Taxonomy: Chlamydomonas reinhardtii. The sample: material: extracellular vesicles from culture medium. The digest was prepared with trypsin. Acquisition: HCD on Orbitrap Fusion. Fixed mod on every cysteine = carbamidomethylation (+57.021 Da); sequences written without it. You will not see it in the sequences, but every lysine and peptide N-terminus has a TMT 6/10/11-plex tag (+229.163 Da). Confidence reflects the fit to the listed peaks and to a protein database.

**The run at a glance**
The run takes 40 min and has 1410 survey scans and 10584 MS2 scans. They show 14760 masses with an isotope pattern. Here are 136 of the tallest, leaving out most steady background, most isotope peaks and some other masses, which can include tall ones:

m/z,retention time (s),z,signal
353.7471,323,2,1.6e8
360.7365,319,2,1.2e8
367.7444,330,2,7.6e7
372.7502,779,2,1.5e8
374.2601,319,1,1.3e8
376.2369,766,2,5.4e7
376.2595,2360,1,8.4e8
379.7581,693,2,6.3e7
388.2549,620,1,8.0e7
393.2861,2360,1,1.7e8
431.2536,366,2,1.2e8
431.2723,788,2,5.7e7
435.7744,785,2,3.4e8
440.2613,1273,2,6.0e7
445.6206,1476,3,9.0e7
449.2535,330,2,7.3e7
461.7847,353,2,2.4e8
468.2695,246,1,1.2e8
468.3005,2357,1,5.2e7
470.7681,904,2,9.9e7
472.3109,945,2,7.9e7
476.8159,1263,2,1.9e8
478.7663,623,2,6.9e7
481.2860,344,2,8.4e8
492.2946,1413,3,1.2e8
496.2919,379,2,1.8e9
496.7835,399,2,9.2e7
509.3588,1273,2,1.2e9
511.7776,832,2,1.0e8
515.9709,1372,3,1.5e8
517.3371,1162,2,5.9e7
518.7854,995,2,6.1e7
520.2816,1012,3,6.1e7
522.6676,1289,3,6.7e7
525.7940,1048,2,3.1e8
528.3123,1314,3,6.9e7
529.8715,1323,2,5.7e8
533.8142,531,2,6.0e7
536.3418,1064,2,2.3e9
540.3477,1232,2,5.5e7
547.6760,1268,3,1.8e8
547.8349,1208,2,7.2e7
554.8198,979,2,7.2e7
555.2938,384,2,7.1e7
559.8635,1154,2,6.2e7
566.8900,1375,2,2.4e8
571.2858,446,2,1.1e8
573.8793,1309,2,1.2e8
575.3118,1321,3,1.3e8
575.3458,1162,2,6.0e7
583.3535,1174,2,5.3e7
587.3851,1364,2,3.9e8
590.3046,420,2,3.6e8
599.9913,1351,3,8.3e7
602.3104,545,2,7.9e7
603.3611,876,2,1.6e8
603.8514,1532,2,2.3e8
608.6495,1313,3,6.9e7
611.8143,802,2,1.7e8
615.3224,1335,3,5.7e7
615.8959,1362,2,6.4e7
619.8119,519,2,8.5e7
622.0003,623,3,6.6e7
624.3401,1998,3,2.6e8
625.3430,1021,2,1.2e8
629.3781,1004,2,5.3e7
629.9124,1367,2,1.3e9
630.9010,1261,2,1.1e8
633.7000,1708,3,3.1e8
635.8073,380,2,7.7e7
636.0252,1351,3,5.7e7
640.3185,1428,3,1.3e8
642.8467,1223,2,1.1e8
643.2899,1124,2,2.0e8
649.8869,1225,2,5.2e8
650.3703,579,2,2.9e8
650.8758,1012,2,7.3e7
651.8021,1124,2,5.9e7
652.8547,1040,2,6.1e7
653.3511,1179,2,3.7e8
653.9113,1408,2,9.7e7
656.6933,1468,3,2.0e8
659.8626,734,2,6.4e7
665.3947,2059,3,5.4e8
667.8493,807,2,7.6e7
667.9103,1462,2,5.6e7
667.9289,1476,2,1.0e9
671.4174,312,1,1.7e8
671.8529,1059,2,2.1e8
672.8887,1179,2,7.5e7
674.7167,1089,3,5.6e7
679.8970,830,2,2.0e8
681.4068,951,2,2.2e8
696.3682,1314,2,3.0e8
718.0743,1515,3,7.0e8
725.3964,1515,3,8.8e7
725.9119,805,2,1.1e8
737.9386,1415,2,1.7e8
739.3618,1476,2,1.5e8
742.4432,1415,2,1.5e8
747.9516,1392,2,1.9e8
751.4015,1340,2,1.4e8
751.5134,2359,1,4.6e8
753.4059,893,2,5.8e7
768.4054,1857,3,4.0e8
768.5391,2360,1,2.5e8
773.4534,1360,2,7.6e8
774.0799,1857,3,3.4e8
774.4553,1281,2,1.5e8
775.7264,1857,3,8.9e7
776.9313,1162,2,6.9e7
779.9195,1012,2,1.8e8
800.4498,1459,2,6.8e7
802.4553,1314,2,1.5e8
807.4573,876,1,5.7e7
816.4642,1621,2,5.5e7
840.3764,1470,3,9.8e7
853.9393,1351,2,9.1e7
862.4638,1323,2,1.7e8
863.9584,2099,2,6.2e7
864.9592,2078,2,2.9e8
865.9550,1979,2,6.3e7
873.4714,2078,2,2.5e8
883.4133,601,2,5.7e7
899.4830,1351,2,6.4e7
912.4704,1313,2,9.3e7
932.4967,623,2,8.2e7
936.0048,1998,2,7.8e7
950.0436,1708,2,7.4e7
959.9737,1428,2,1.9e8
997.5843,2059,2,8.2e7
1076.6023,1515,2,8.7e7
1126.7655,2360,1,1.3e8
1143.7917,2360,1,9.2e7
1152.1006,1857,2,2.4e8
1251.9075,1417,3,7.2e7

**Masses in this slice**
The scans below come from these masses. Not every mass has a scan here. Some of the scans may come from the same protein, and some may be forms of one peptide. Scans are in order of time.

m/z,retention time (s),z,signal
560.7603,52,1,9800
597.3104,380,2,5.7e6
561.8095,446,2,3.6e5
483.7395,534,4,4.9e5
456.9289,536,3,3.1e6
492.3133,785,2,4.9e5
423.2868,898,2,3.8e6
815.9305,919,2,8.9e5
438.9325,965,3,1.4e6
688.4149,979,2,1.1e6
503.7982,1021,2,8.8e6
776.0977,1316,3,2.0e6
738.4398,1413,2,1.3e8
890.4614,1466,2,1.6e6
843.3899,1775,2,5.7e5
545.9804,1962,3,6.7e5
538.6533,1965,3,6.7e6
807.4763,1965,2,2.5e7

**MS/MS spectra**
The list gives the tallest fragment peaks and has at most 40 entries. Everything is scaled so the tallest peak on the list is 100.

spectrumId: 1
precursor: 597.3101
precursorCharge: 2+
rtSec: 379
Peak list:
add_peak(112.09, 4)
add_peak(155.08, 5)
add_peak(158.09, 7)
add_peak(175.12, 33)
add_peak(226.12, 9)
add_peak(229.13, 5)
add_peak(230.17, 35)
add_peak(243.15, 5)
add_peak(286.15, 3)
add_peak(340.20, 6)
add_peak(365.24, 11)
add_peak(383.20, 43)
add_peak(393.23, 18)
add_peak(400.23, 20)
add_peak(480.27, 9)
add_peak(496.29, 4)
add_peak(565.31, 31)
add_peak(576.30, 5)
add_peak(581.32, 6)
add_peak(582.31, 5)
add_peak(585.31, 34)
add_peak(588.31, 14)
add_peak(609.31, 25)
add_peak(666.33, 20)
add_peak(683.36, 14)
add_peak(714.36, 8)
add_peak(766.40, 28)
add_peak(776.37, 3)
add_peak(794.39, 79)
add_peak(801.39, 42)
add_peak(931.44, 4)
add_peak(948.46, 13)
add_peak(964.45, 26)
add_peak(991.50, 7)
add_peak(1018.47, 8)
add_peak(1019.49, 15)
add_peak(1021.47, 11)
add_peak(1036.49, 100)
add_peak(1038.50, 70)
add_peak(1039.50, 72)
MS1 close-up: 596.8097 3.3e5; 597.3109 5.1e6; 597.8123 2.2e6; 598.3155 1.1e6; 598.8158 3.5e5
Ions assigned: 175.12 y1 +R, 400.23 y4 +PGA, 585.31 y6 +GQ, 714.36 y7 +E, 801.39 y8 +S, 393.23 b1 +Y, 480.27 b2 +S, 609.31 b3 +E, 666.33 b4 +G, 794.39 b5 +Q, 948.46 b7 +PG, 158.09 y1-NH3, 229.13 y2-NH3, 286.15 y3-NH3, 383.20 y4-NH3, 776.37 b5-H2O, 931.44 b7-NH3, 365.24 a1, 581.32 a3, 766.40 a5, 588.31 precursor-H2O++, 155.08 internal-PG, 226.12 internal-QP, 112.09 imm R-NH3, 230.17 tag ion
Top hit: YSEGQPGAR
Certainty: 99%
Alternatives: none close
Protein: Serine hydroxymethyltransferase (CHLRE_06g293950v5, A0A2K3DQH9)

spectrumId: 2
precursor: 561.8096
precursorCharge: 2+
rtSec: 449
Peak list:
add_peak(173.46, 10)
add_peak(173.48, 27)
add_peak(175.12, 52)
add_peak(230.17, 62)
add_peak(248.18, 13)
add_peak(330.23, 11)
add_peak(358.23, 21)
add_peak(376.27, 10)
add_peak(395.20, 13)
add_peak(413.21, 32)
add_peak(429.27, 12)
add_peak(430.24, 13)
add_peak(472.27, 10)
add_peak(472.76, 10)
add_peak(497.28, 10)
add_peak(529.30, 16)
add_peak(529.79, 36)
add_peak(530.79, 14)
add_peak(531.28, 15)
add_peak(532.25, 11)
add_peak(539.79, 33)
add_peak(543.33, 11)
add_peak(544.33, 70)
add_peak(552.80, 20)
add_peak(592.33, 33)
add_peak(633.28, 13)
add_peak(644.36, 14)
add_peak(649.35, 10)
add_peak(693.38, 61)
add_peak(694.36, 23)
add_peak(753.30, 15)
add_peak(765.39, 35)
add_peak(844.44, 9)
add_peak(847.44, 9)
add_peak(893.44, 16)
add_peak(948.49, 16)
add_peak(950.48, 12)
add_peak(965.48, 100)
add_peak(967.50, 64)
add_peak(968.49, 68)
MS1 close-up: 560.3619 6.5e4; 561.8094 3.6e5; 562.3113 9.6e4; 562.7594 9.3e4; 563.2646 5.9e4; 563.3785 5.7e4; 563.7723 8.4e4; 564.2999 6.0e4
Ions assigned: 175.12 y1 +R, 430.24 y4 +PGT, 531.28 y5 +T, 694.36 y6 +Y, 765.39 y7 +A, 358.23 b1 +Q, 429.27 b2 +A, 592.33 b3 +Y, 693.38 b4 +T, 847.44 b6 +PG, 948.49 b7 +T, 413.21 y4-NH3, 330.23 a1, 552.80 precursor-H2O++, 230.17 tag ion
Top hit: QAYTPGTR
Certainty: 99%
Alternatives: none close
Protein: Large ribosomal subunit protein uL2c (rpl2, Q8HTL2)

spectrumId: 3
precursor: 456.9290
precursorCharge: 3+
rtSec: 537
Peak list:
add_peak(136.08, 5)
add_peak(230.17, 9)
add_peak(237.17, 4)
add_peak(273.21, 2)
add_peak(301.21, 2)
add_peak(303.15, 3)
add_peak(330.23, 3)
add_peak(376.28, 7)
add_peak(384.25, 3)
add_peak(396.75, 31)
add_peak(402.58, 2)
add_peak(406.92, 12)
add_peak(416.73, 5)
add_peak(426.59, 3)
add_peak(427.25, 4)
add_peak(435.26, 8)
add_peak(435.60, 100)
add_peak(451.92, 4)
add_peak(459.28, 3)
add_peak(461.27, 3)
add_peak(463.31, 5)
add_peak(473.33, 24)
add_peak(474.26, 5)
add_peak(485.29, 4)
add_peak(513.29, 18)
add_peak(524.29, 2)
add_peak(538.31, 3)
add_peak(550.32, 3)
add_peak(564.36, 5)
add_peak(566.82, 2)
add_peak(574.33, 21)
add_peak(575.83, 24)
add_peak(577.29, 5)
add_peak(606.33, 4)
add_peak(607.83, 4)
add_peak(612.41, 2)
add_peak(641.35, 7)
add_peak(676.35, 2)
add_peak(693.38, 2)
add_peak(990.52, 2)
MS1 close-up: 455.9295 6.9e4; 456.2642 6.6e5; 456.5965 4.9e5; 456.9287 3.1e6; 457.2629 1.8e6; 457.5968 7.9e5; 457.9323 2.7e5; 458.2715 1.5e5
Ions assigned: 376.28 y1 +K, 473.33 y2 +P, 237.17 y2++, 396.75 y4++ +YR, 461.27 y5++ +E, 301.21 b1 +A, 577.29 b3 +M[Oxidation]E, 612.41 y3-NH3, 384.25 b2-CH4SO, 513.29 b3-CH4SO, 676.35 b4-CH4SO, 273.21 a1, 435.60 precursor-CH4SO+++, 136.08 imm Y, 230.17 tag ion
Top hit: AM[Oxidation]EYRPK
Certainty: 99%
Alternatives: none close
Protein: Serine hydroxymethyltransferase (CHLRE_06g293950v5, A0A2K3DQH9)

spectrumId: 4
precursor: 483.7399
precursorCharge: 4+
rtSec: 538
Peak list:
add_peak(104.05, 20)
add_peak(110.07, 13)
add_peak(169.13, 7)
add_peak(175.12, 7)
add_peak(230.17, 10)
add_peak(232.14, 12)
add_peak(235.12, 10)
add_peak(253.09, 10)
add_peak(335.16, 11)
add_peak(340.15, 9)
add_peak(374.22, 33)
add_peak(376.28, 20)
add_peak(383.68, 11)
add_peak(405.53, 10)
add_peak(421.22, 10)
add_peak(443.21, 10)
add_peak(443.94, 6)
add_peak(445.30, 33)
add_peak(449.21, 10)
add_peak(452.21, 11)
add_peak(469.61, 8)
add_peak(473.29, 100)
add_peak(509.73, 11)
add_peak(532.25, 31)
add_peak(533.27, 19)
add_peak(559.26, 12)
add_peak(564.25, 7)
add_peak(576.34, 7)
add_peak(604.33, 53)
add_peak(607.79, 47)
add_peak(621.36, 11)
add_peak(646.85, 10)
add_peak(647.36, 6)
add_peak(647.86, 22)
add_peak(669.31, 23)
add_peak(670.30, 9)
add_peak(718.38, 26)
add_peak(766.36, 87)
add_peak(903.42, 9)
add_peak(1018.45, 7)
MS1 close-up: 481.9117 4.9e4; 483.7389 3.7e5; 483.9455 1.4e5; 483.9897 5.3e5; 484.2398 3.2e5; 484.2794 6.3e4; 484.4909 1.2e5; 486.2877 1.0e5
Ions assigned: 175.12 y1 +R, 232.14 y2 +G, 532.25 y6, 669.31 y7 +H, 335.16 y7++, 766.36 y8 +P, 383.68 y8++, 903.42 y9 +H, 452.21 y9++, 1018.45 y10 +D, 509.73 y10++, 559.26 y11++ +V, 607.79 y12++ +P, 405.53 y12+++, 374.22 b2 +GS, 473.29 b3 +V, 604.33 b4 +M, 718.38 b5 +N, 443.21 y9-H2O++, 445.30 a3, 576.34 a4, 235.12 internal-HP, 253.09 internal-DH, 449.21 internal-PVDH, 104.05 imm M, 110.07 imm H, 230.17 tag ion
Top hit: GSVMNPVDHPHGGGEGR
Certainty: 99%
Alternatives: none close
Protein: Large ribosomal subunit protein uL2c (rpl2, Q8HTL2)

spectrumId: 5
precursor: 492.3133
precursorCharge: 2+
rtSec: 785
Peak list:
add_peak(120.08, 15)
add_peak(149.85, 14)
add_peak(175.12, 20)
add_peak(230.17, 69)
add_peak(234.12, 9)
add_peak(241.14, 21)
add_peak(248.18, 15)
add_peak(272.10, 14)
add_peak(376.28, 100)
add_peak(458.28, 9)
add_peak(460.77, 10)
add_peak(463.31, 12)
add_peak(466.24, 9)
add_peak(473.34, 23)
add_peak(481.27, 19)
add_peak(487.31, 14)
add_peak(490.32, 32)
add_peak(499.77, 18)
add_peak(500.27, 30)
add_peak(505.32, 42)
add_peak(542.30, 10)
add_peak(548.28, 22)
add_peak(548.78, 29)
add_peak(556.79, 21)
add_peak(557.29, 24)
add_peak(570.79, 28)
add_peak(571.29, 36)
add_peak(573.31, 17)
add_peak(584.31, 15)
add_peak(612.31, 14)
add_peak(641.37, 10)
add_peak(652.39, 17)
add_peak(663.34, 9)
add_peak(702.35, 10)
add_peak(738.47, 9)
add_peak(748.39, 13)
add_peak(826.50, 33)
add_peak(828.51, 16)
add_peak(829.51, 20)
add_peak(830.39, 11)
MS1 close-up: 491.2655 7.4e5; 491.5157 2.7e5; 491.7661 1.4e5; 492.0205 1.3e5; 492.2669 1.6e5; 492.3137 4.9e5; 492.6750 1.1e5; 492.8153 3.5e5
Ions assigned: 175.12 y1 +R, 542.30 y6, 641.37 y7 +V, 738.47 b6, 230.17 tag ion
Top hit: LVGPAAAR
Certainty: 85%
Alternatives: none close
Protein: UDP-glucose:glycoprotein glucosyltransferase (CHLRE_05g233303v5, A0A2K3DRT8)

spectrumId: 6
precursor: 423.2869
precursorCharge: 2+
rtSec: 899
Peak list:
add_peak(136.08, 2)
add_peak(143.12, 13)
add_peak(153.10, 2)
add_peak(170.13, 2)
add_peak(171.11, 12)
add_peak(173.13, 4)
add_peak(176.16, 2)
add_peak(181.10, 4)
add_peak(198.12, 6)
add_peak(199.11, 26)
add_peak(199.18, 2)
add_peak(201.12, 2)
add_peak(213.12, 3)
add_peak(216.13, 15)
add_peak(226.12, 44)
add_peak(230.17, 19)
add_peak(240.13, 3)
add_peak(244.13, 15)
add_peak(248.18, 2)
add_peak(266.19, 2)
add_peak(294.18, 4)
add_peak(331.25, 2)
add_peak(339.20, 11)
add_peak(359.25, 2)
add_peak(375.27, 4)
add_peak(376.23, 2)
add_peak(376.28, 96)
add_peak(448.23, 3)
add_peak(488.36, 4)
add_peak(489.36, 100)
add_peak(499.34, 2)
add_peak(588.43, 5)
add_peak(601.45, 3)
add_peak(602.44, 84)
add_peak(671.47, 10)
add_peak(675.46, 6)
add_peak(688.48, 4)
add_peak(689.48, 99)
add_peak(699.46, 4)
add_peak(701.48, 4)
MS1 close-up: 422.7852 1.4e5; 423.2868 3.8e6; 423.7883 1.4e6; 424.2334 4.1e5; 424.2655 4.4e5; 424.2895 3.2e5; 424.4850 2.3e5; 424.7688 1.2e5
Ions assigned: none made
Top hit: unknown

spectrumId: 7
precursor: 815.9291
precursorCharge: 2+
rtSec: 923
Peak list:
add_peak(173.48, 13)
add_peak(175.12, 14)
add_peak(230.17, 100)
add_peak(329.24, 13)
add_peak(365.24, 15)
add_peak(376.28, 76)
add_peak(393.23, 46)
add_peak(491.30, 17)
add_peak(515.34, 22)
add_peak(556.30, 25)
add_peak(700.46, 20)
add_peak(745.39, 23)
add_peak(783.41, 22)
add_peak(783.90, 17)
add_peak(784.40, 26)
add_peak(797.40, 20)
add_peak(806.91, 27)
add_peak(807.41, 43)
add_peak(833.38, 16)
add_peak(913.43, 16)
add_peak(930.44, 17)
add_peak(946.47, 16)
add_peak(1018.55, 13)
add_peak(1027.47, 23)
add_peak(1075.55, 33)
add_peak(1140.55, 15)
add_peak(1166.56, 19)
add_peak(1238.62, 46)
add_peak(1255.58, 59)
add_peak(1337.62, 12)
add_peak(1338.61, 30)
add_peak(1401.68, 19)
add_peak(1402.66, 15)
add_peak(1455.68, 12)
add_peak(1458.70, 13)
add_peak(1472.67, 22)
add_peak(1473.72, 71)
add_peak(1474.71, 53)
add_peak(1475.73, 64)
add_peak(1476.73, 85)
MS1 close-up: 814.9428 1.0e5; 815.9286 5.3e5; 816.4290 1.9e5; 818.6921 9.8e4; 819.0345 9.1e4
Ions assigned: 376.28 y1 +K, 491.30 y2 +D, 1018.55 y7, 1075.55 y8 +G, 1238.62 y9 +Y, 393.23 b1 +Y, 556.30 b2 +Y, 913.43 b6, 1027.47 b7 +N, 1140.55 b8 +I, 1255.58 b9 +D, 365.24 a1, 806.91 precursor-H2O++, 807.41 precursor-NH3++, 230.17 tag ion
Top hit: YYGGNENIDK
Certainty: 99%
Alternatives: none close
Protein: Serine hydroxymethyltransferase (CHLRE_06g293950v5, A0A2K3DQH9)

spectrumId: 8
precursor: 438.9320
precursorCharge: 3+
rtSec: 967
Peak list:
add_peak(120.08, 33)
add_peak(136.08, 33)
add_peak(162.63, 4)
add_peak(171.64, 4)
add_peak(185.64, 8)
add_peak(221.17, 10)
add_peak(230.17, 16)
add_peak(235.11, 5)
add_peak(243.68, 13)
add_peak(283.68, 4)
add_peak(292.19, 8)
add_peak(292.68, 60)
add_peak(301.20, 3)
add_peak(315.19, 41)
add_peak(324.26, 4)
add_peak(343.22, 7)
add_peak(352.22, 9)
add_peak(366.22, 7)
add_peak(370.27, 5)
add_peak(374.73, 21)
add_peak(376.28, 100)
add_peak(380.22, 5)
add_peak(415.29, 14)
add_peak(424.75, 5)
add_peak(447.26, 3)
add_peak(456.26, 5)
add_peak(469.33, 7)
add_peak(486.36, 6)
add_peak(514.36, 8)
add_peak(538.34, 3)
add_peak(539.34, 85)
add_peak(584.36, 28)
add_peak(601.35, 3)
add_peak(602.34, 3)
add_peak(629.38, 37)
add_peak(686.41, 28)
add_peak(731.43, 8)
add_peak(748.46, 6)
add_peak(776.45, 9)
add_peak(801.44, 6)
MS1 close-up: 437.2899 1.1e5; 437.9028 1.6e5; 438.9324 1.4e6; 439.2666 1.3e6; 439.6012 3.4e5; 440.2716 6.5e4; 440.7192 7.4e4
Ions assigned: 376.28 y1 +K, 539.34 y2 +Y, 686.41 y3 +F, 629.38 b4, 776.45 b5 +F, 514.36 a3, 748.46 a5, 235.11 internal-SF, 120.08 imm F, 136.08 imm Y, 230.17 tag ion
Top hit: ALQSFYK
Certainty: 80%
Alternatives: none close
Protein: Carboxypeptidase (CHLRE_02g116500v5, A0A2K3E3E4), if the peptide is right

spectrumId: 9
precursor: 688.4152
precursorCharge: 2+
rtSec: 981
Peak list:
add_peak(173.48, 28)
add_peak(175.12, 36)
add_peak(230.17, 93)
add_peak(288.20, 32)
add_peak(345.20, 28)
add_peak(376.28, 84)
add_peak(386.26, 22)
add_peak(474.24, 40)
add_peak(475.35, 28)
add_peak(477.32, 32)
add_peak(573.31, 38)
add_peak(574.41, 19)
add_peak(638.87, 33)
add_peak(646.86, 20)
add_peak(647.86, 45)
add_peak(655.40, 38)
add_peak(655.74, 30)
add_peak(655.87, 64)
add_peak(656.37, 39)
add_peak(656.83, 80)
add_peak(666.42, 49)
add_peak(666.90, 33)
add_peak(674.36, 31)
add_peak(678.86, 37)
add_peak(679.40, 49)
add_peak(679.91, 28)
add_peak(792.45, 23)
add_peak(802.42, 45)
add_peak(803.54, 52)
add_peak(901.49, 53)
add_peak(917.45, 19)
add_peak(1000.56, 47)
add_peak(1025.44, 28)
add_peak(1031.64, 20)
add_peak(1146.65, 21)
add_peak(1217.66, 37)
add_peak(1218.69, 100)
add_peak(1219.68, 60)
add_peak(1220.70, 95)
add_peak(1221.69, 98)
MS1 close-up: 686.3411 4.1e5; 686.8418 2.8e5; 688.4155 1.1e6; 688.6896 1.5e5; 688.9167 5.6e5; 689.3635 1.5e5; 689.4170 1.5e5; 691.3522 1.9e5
Ions assigned: 376.28 y1 +K, 475.35 y2 +V, 574.41 y3 +V, 1031.64 y7, 345.20 b1 +D, 474.24 b2 +E, 573.31 b3 +V, 674.36 b4 +T, 802.42 b5 +Q, 901.49 b6 +V, 1000.56 b7 +V, 679.40 precursor-H2O++, 679.91 precursor-NH3++, 230.17 tag ion
Top hit: DEVTQVVK
Certainty: 99%
Alternatives: none close
Protein: Low-CO2 inducible protein LCIC (LciC, Q75NZ1)

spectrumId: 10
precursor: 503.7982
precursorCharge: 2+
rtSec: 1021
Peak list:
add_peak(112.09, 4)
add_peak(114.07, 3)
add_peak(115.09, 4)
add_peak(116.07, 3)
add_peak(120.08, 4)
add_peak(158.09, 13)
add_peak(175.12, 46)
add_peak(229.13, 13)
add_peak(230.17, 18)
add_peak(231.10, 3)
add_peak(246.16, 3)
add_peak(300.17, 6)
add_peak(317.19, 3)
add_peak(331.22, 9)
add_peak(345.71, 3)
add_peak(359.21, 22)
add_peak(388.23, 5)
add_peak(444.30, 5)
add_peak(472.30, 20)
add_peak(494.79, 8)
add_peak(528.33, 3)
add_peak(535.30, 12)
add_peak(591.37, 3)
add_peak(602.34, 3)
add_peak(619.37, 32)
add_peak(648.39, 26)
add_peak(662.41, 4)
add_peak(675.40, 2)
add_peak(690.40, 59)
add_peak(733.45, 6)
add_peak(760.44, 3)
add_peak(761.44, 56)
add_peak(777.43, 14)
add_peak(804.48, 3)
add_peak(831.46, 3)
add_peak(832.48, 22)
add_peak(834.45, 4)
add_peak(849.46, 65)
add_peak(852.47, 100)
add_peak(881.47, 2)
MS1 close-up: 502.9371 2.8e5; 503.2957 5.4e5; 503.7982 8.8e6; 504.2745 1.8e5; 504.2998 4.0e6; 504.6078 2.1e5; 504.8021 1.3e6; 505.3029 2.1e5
Ions assigned: 175.12 y1 +R, 246.16 y2 +A, 317.19 y3 +A, 388.23 y4 +A, 535.30 y5 +F, 648.39 y6 +I, 359.21 b1 +E, 472.30 b2 +I, 619.37 b3 +F, 690.40 b4 +A, 761.44 b5 +A, 832.48 b6 +A, 158.09 y1-NH3, 229.13 y2-NH3, 300.17 y3-NH3, 331.22 a1, 444.30 a2, 591.37 a3, 662.41 a4, 733.45 a5, 804.48 a6, 494.79 precursor-H2O++, 112.09 imm R-NH3, 120.08 imm F, 230.17 tag ion
Top hit: EIFAAAR
Certainty: 98%
Alternatives: none close
Protein: Isopropylmalate dehydrogenase-like domain-containing protein (CHLRE_02g143250v5, A0A2K3E3Z0)

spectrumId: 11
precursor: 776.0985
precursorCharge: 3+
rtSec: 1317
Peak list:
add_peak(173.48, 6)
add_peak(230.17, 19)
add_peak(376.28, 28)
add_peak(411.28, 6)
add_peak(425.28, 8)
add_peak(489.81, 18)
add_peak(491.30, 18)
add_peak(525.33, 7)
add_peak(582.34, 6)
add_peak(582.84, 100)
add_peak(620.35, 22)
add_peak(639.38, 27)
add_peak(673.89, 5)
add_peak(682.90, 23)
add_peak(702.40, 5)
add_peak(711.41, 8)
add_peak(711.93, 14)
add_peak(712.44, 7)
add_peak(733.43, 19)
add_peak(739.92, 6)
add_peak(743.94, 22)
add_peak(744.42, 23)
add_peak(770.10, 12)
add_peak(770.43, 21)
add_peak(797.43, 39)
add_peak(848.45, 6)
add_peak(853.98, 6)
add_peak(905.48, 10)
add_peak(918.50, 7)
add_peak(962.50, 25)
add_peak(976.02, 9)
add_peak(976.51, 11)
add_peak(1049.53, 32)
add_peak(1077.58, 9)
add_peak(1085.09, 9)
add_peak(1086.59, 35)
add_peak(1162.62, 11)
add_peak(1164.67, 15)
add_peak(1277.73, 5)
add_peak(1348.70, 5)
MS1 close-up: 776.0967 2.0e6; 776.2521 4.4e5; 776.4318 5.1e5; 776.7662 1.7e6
Ions assigned: 376.28 y1 +K, 491.30 y2 +D, 620.35 y3 +E, 733.43 y4 +L, 848.45 y5 +D, 905.48 y6 +G, 962.50 y7 +G, 1049.53 y8 +S, 1162.62 y9 +L, 1348.70 y11 +AD, 425.28 b3++ +KYV, 489.81 b4++ +E, 525.33 b5++ +A, 1164.67 b6 +D, 582.84 b6++, 639.38 b7++ +L, 682.90 b8++ +S, 711.41 b9++ +G, 739.92 b10++ +G, 797.43 b11++ +D, 853.98 b12++ +L, 918.50 b13++ +E, 976.02 b14++ +D, 673.89 b8-H2O++, 702.40 b9-H2O++, 770.10 precursor-H2O+++, 770.43 precursor-NH3+++, 230.17 tag ion
Top hit: KYVEADLSGGDLEDK
Certainty: 99%
Alternatives: none close
Protein: Large ribosomal subunit protein uL18 C-terminal eukaryotes domain-containing protein (CHLRE_14g621450v5, A8HP55)

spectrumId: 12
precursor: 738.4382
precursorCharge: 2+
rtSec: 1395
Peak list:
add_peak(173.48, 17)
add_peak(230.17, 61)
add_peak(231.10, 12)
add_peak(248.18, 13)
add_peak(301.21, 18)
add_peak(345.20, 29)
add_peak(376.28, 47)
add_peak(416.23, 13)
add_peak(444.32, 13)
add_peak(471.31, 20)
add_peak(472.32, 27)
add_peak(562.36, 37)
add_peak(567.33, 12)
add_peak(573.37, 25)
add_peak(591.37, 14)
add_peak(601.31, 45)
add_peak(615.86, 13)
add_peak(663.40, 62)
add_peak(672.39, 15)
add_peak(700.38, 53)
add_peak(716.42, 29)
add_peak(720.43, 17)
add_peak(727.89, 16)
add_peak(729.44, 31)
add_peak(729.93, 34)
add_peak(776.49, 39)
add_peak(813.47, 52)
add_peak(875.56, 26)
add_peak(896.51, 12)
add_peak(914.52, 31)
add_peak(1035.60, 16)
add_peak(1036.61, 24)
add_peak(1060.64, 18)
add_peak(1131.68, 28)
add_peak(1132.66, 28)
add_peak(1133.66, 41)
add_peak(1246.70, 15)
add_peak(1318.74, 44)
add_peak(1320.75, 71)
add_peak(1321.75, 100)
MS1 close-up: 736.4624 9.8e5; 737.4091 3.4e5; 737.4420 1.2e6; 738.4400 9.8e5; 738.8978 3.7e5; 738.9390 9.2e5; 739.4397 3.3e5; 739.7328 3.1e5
Ions assigned: 376.28 y1 +K, 562.36 y2 +W, 663.40 y3 +T, 776.49 y4 +I, 875.56 y5 +V, 1060.64 y7 +GQ, 1131.68 y8 +A, 345.20 b1 +D, 416.23 b2 +A, 601.31 b4 +GQ, 700.38 b5 +V, 813.47 b6 +I, 914.52 b7 +T, 896.51 b7-H2O, 672.39 a5, 729.44 precursor-H2O++, 729.93 precursor-NH3++, 230.17 tag ion
Top hit: DAGQVITWK
Certainty: 99%
Alternatives: none close
Protein: Ion transport domain-containing protein (CHLRE_09g390578v5, A0A2K3DE40)

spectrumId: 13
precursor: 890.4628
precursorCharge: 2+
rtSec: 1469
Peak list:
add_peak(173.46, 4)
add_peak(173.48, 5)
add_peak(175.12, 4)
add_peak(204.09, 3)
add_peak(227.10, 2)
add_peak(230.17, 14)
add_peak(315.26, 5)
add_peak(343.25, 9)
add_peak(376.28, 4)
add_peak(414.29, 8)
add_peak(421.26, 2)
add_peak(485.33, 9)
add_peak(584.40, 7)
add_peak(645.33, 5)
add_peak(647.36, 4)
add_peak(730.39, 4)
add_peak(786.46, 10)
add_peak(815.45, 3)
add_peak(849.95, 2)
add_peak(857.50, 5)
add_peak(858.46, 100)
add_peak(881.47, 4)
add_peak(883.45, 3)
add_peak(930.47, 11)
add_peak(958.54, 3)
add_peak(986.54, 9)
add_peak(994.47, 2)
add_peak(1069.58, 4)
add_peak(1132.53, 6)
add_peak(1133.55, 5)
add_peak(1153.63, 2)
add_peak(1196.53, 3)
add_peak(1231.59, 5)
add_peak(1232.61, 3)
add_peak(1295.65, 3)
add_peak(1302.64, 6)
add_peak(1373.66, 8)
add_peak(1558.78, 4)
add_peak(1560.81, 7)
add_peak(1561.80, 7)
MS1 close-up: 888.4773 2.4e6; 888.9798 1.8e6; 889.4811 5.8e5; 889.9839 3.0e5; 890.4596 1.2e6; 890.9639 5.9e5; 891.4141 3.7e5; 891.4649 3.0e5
Ions assigned: 175.12 y1 +R, 421.26 y3 +VF, 647.36 y5 +PE, 994.47 y8 +AEM[Oxidation], 1196.53 y10 +SD, 343.25 b1 +L, 414.29 b2 +A, 485.33 b3 +A, 584.40 b4 +V, 786.46 b6 +SD, 857.50 b7 +A, 986.54 b8 +E, 730.39 y6-CH4SO, 930.47 y8-CH4SO, 1132.53 y10-CH4SO, 1302.64 y12-CH4SO, 1069.58 b9-CH4SO, 315.26 a1, 958.54 a8, 858.46 precursor-CH4SO++, 881.47 precursor-H2O++, 230.17 tag ion
Top hit: LAAVSDAEM[Oxidation]PEVFR
Certainty: 99%
Alternatives: none close
Protein: Ion transport domain-containing protein (CHLRE_09g390578v5, A0A2K3DE40)

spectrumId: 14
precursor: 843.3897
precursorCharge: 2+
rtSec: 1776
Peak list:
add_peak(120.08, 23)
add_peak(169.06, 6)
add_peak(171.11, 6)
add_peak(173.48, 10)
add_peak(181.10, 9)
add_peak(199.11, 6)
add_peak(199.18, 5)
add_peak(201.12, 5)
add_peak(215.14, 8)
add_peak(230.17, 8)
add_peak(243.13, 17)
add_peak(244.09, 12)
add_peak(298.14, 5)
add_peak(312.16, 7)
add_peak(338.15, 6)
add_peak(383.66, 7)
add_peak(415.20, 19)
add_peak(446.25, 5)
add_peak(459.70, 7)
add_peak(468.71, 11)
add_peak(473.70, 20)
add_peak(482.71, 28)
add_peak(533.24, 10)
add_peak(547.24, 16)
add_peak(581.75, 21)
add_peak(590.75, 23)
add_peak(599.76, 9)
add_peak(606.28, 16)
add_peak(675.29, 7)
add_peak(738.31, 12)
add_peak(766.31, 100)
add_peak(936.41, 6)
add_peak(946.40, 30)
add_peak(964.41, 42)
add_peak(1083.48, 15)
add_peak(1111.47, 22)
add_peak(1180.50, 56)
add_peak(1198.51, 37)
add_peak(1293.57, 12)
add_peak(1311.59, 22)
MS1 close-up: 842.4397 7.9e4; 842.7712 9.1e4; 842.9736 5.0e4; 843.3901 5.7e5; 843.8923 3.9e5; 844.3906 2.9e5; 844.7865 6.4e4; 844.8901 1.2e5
Ions assigned: 446.25 b2 +SE, 606.28 b3 +C, 766.31 b4 +C, 964.41 b6 +PT, 1111.47 b7 +F, 1198.51 b8 +S, 1311.59 b9 +L, 244.09 y3-H2O, 946.40 b6-H2O, 1180.50 b8-H2O, 1293.57 b9-H2O, 738.31 a4, 936.41 a6, 1083.48 a7, 171.11 internal-PT-CO, 181.10 internal-PT-H2O, 199.11 internal-PT, 201.12 internal-SL, 215.14 internal-LE-CO, 243.13 internal-LE, 120.08 imm F, 230.17 tag ion
Top hit: SECCPTFSLLEGG
Certainty: 99%
Alternatives: none close
Protein: Pherophorin domain-containing protein (CHLRE_11g483250v5, A0A2K3D8W9)

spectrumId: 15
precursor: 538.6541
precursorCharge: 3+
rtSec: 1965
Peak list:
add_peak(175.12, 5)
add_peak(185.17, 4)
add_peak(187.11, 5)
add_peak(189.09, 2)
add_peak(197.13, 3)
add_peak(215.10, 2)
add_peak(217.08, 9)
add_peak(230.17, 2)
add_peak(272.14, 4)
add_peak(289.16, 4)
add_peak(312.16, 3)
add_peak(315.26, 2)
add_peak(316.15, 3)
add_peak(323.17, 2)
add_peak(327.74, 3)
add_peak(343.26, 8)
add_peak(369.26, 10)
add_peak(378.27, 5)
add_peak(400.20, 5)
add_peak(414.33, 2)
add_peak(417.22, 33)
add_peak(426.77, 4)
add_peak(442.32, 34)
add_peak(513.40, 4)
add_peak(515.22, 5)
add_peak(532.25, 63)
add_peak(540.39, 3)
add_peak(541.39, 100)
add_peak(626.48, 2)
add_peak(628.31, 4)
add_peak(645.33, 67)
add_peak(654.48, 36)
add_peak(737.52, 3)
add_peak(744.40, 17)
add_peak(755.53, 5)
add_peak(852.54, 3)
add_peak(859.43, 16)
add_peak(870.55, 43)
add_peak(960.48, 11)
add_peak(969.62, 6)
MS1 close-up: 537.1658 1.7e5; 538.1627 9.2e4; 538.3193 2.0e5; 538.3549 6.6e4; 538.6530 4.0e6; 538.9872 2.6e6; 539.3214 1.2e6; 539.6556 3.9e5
Ions assigned: 175.12 y1 +R, 289.16 y2 +N, 417.22 y3 +Q, 532.25 y4 +D, 645.33 y5 +I, 323.17 y5++, 744.40 y6 +V, 859.43 y7 +D, 960.48 y8 +T, 343.26 b1 +L, 442.32 b2 +V, 541.39 b3 +V, 654.48 b4 +I, 755.53 b5 +T, 870.55 b6 +D, 969.62 b7 +V, 272.14 y2-NH3, 400.20 y3-NH3, 515.22 y4-NH3, 628.31 y5-NH3, 737.52 b5-H2O, 852.54 b6-H2O, 315.26 a1, 414.33 a2, 513.40 a3, 626.48 a4, 187.11 internal-DV-CO, 189.09 internal-TD-CO, 215.10 internal-DV, 217.08 internal-TD, 316.15 internal-TDV, 230.17 tag ion
Top hit: LVVITDVIDQNR
Certainty: 99%
Alternatives: none close
Protein: Large ribosomal subunit protein eL14 domain-containing protein (CHLRE_17g701200v5, A8IQE3)

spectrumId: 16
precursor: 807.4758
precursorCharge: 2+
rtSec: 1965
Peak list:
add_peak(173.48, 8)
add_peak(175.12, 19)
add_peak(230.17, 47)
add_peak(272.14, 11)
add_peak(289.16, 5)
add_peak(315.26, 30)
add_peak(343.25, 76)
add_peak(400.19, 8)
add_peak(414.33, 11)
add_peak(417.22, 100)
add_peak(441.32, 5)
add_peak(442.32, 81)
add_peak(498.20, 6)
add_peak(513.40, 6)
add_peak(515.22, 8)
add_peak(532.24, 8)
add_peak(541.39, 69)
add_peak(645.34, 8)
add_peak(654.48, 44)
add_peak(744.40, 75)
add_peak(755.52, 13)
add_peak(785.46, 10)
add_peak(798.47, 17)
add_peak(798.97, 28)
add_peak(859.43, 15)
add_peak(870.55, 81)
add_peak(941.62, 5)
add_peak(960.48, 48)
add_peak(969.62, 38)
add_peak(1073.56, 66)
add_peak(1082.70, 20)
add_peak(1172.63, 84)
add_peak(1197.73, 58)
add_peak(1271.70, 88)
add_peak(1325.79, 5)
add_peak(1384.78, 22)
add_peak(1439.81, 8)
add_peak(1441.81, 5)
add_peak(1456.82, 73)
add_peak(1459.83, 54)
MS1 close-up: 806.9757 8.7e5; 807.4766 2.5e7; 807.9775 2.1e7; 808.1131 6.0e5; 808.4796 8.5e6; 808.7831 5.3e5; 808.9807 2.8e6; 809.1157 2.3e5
The same neutral mass as scan 15, in a different charge state and at about the same time. The peaks in common include that scan's y1, y2, y3, y4, y5, y6, y7 and y8.
Ions assigned: 175.12 y1 +R, 289.16 y2 +N, 417.22 y3 +Q, 532.24 y4 +D, 645.34 y5 +I, 744.40 y6 +V, 859.43 y7 +D, 960.48 y8 +T, 1073.56 y9 +I, 1172.63 y10 +V, 1271.70 y11 +V, 343.25 b1 +L, 442.32 b2 +V, 541.39 b3 +V, 654.48 b4 +I, 755.52 b5 +T, 870.55 b6 +D, 969.62 b7 +V, 1082.70 b8 +I, 1197.73 b9 +D, 1325.79 b10 +Q, 272.14 y2-NH3, 400.19 y3-NH3, 515.22 y4-NH3, 315.26 a1, 414.33 a2, 513.40 a3, 941.62 a7, 798.47 precursor-H2O++, 798.97 precursor-NH3++, 230.17 tag ion
Top hit: LVVITDVIDQNR
Certainty: 99%
Alternatives: none close
Protein: Large ribosomal subunit protein eL14 domain-containing protein (CHLRE_17g701200v5, A8IQE3)

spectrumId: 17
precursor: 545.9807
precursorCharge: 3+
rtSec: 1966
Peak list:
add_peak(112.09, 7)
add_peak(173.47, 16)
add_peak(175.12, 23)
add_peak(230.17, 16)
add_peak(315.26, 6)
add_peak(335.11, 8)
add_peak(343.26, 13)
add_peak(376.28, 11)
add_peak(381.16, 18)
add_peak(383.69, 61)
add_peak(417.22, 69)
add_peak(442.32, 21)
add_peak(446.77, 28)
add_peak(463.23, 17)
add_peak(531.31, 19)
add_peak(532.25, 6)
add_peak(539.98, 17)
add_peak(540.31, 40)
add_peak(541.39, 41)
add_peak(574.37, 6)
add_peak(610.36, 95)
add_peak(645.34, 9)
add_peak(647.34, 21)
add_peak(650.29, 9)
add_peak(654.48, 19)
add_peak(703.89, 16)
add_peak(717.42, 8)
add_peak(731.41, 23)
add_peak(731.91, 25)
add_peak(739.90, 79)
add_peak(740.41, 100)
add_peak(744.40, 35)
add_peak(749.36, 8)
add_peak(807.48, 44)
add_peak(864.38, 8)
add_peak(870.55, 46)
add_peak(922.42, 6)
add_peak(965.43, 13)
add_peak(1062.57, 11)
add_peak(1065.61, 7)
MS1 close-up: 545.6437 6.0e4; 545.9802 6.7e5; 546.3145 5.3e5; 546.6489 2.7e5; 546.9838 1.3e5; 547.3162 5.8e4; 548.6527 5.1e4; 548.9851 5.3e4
Relative to scan 15, the neutral mass is about 21.98 Da heavier. The peaks in common include that scan's b2, b3, b4, y1, y3, y4, y5 and y6.
Ions assigned: 175.12 y1 +R, 417.22 y3 +QN, 532.25 y4 +D, 645.34 y5 +I, 744.40 y6 +V, 647.34 y11++, 343.26 b1 +L, 442.32 b2 +V, 541.39 b3 +V, 654.48 b4 +I, 864.38 y7-NH3, 965.43 y8-NH3, 315.26 a1, 539.98 precursor-H2O+++, 540.31 precursor-NH3+++, 112.09 imm R-NH3, 230.17 tag ion
Top hit: LVVITDVIDQNR and a sodium ion in place of a proton (+21.982 Da), position not fixed by the fragments
Certainty: 90%
Alternatives: none close
Protein: Large ribosomal subunit protein eL14 domain-containing protein (CHLRE_17g701200v5, A8IQE3)

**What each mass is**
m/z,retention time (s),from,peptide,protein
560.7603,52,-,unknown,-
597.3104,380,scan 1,YSEGQPGAR,Serine hydroxymethyltransferase (A0A2K3DQH9)
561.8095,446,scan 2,QAYTPGTR,rpl2
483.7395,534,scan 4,GSVMNPVDHPHGGGEGR,rpl2
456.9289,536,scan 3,AM[Oxidation]EYRPK,Serine hydroxymethyltransferase (A0A2K3DQH9)
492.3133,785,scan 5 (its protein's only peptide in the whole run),LVGPAAAR,UDP-glucose:glycoprotein glucosyltransferase (A0A2K3DRT8) (rests on one peptide)
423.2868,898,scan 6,unknown,-
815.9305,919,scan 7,YYGGNENIDK,Serine hydroxymethyltransferase (A0A2K3DQH9)
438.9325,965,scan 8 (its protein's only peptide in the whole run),ALQSFYK (uncertain),"Carboxypeptidase (A0A2K3E3E4), if the peptide is right (rests on one peptide)"
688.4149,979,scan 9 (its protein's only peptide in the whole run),DEVTQVVK,LciC (rests on one peptide)
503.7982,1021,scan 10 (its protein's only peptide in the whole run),EIFAAAR,Isopropylmalate dehydrogenase-like domain-containing protein (A0A2K3E3Z0) (rests on one peptide)
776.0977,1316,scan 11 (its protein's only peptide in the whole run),KYVEADLSGGDLEDK,Large ribosomal subunit protein uL18 C-terminal eukaryotes domain-containing protein (A8HP55) (rests on one peptide)
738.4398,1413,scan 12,DAGQVITWK,Ion transport domain-containing protein (A0A2K3DE40)
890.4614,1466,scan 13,LAAVSDAEM[Oxidation]PEVFR,Ion transport domain-containing protein (A0A2K3DE40)
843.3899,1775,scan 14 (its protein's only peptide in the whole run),SECCPTFSLLEGG,Pherophorin domain-containing protein (A0A2K3D8W9) (rests on one peptide)
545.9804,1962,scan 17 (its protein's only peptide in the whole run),LVVITDVIDQNR + a sodium ion in place of a proton (+21.982 Da) (site open),Large ribosomal subunit protein eL14 domain-containing protein (A8IQE3) (rests on one peptide)
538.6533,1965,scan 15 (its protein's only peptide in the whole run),LVVITDVIDQNR,Large ribosomal subunit protein eL14 domain-containing protein (A8IQE3) (rests on one peptide)
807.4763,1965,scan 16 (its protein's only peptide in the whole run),LVVITDVIDQNR,Large ribosomal subunit protein eL14 domain-containing protein (A8IQE3) (rests on one peptide)

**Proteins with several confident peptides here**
- Scans 1, 3 and 7: 3 peptides of Serine hydroxymethyltransferase (CHLRE_06g293950v5, A0A2K3DQH9). These scans cover residues 75-93 and 192-198 of its 488 residues.
- Scans 2 and 4: 2 peptides of Large ribosomal subunit protein uL2c (rpl2, Q8HTL2). These scans cover residues 7-14 and 224-240 of its 278 residues.
- Scans 12 and 13: 2 peptides of Ion transport domain-containing protein (CHLRE_09g390578v5, A0A2K3DE40). These scans cover residues 88-101 and 1133-1141 of its 1404 residues.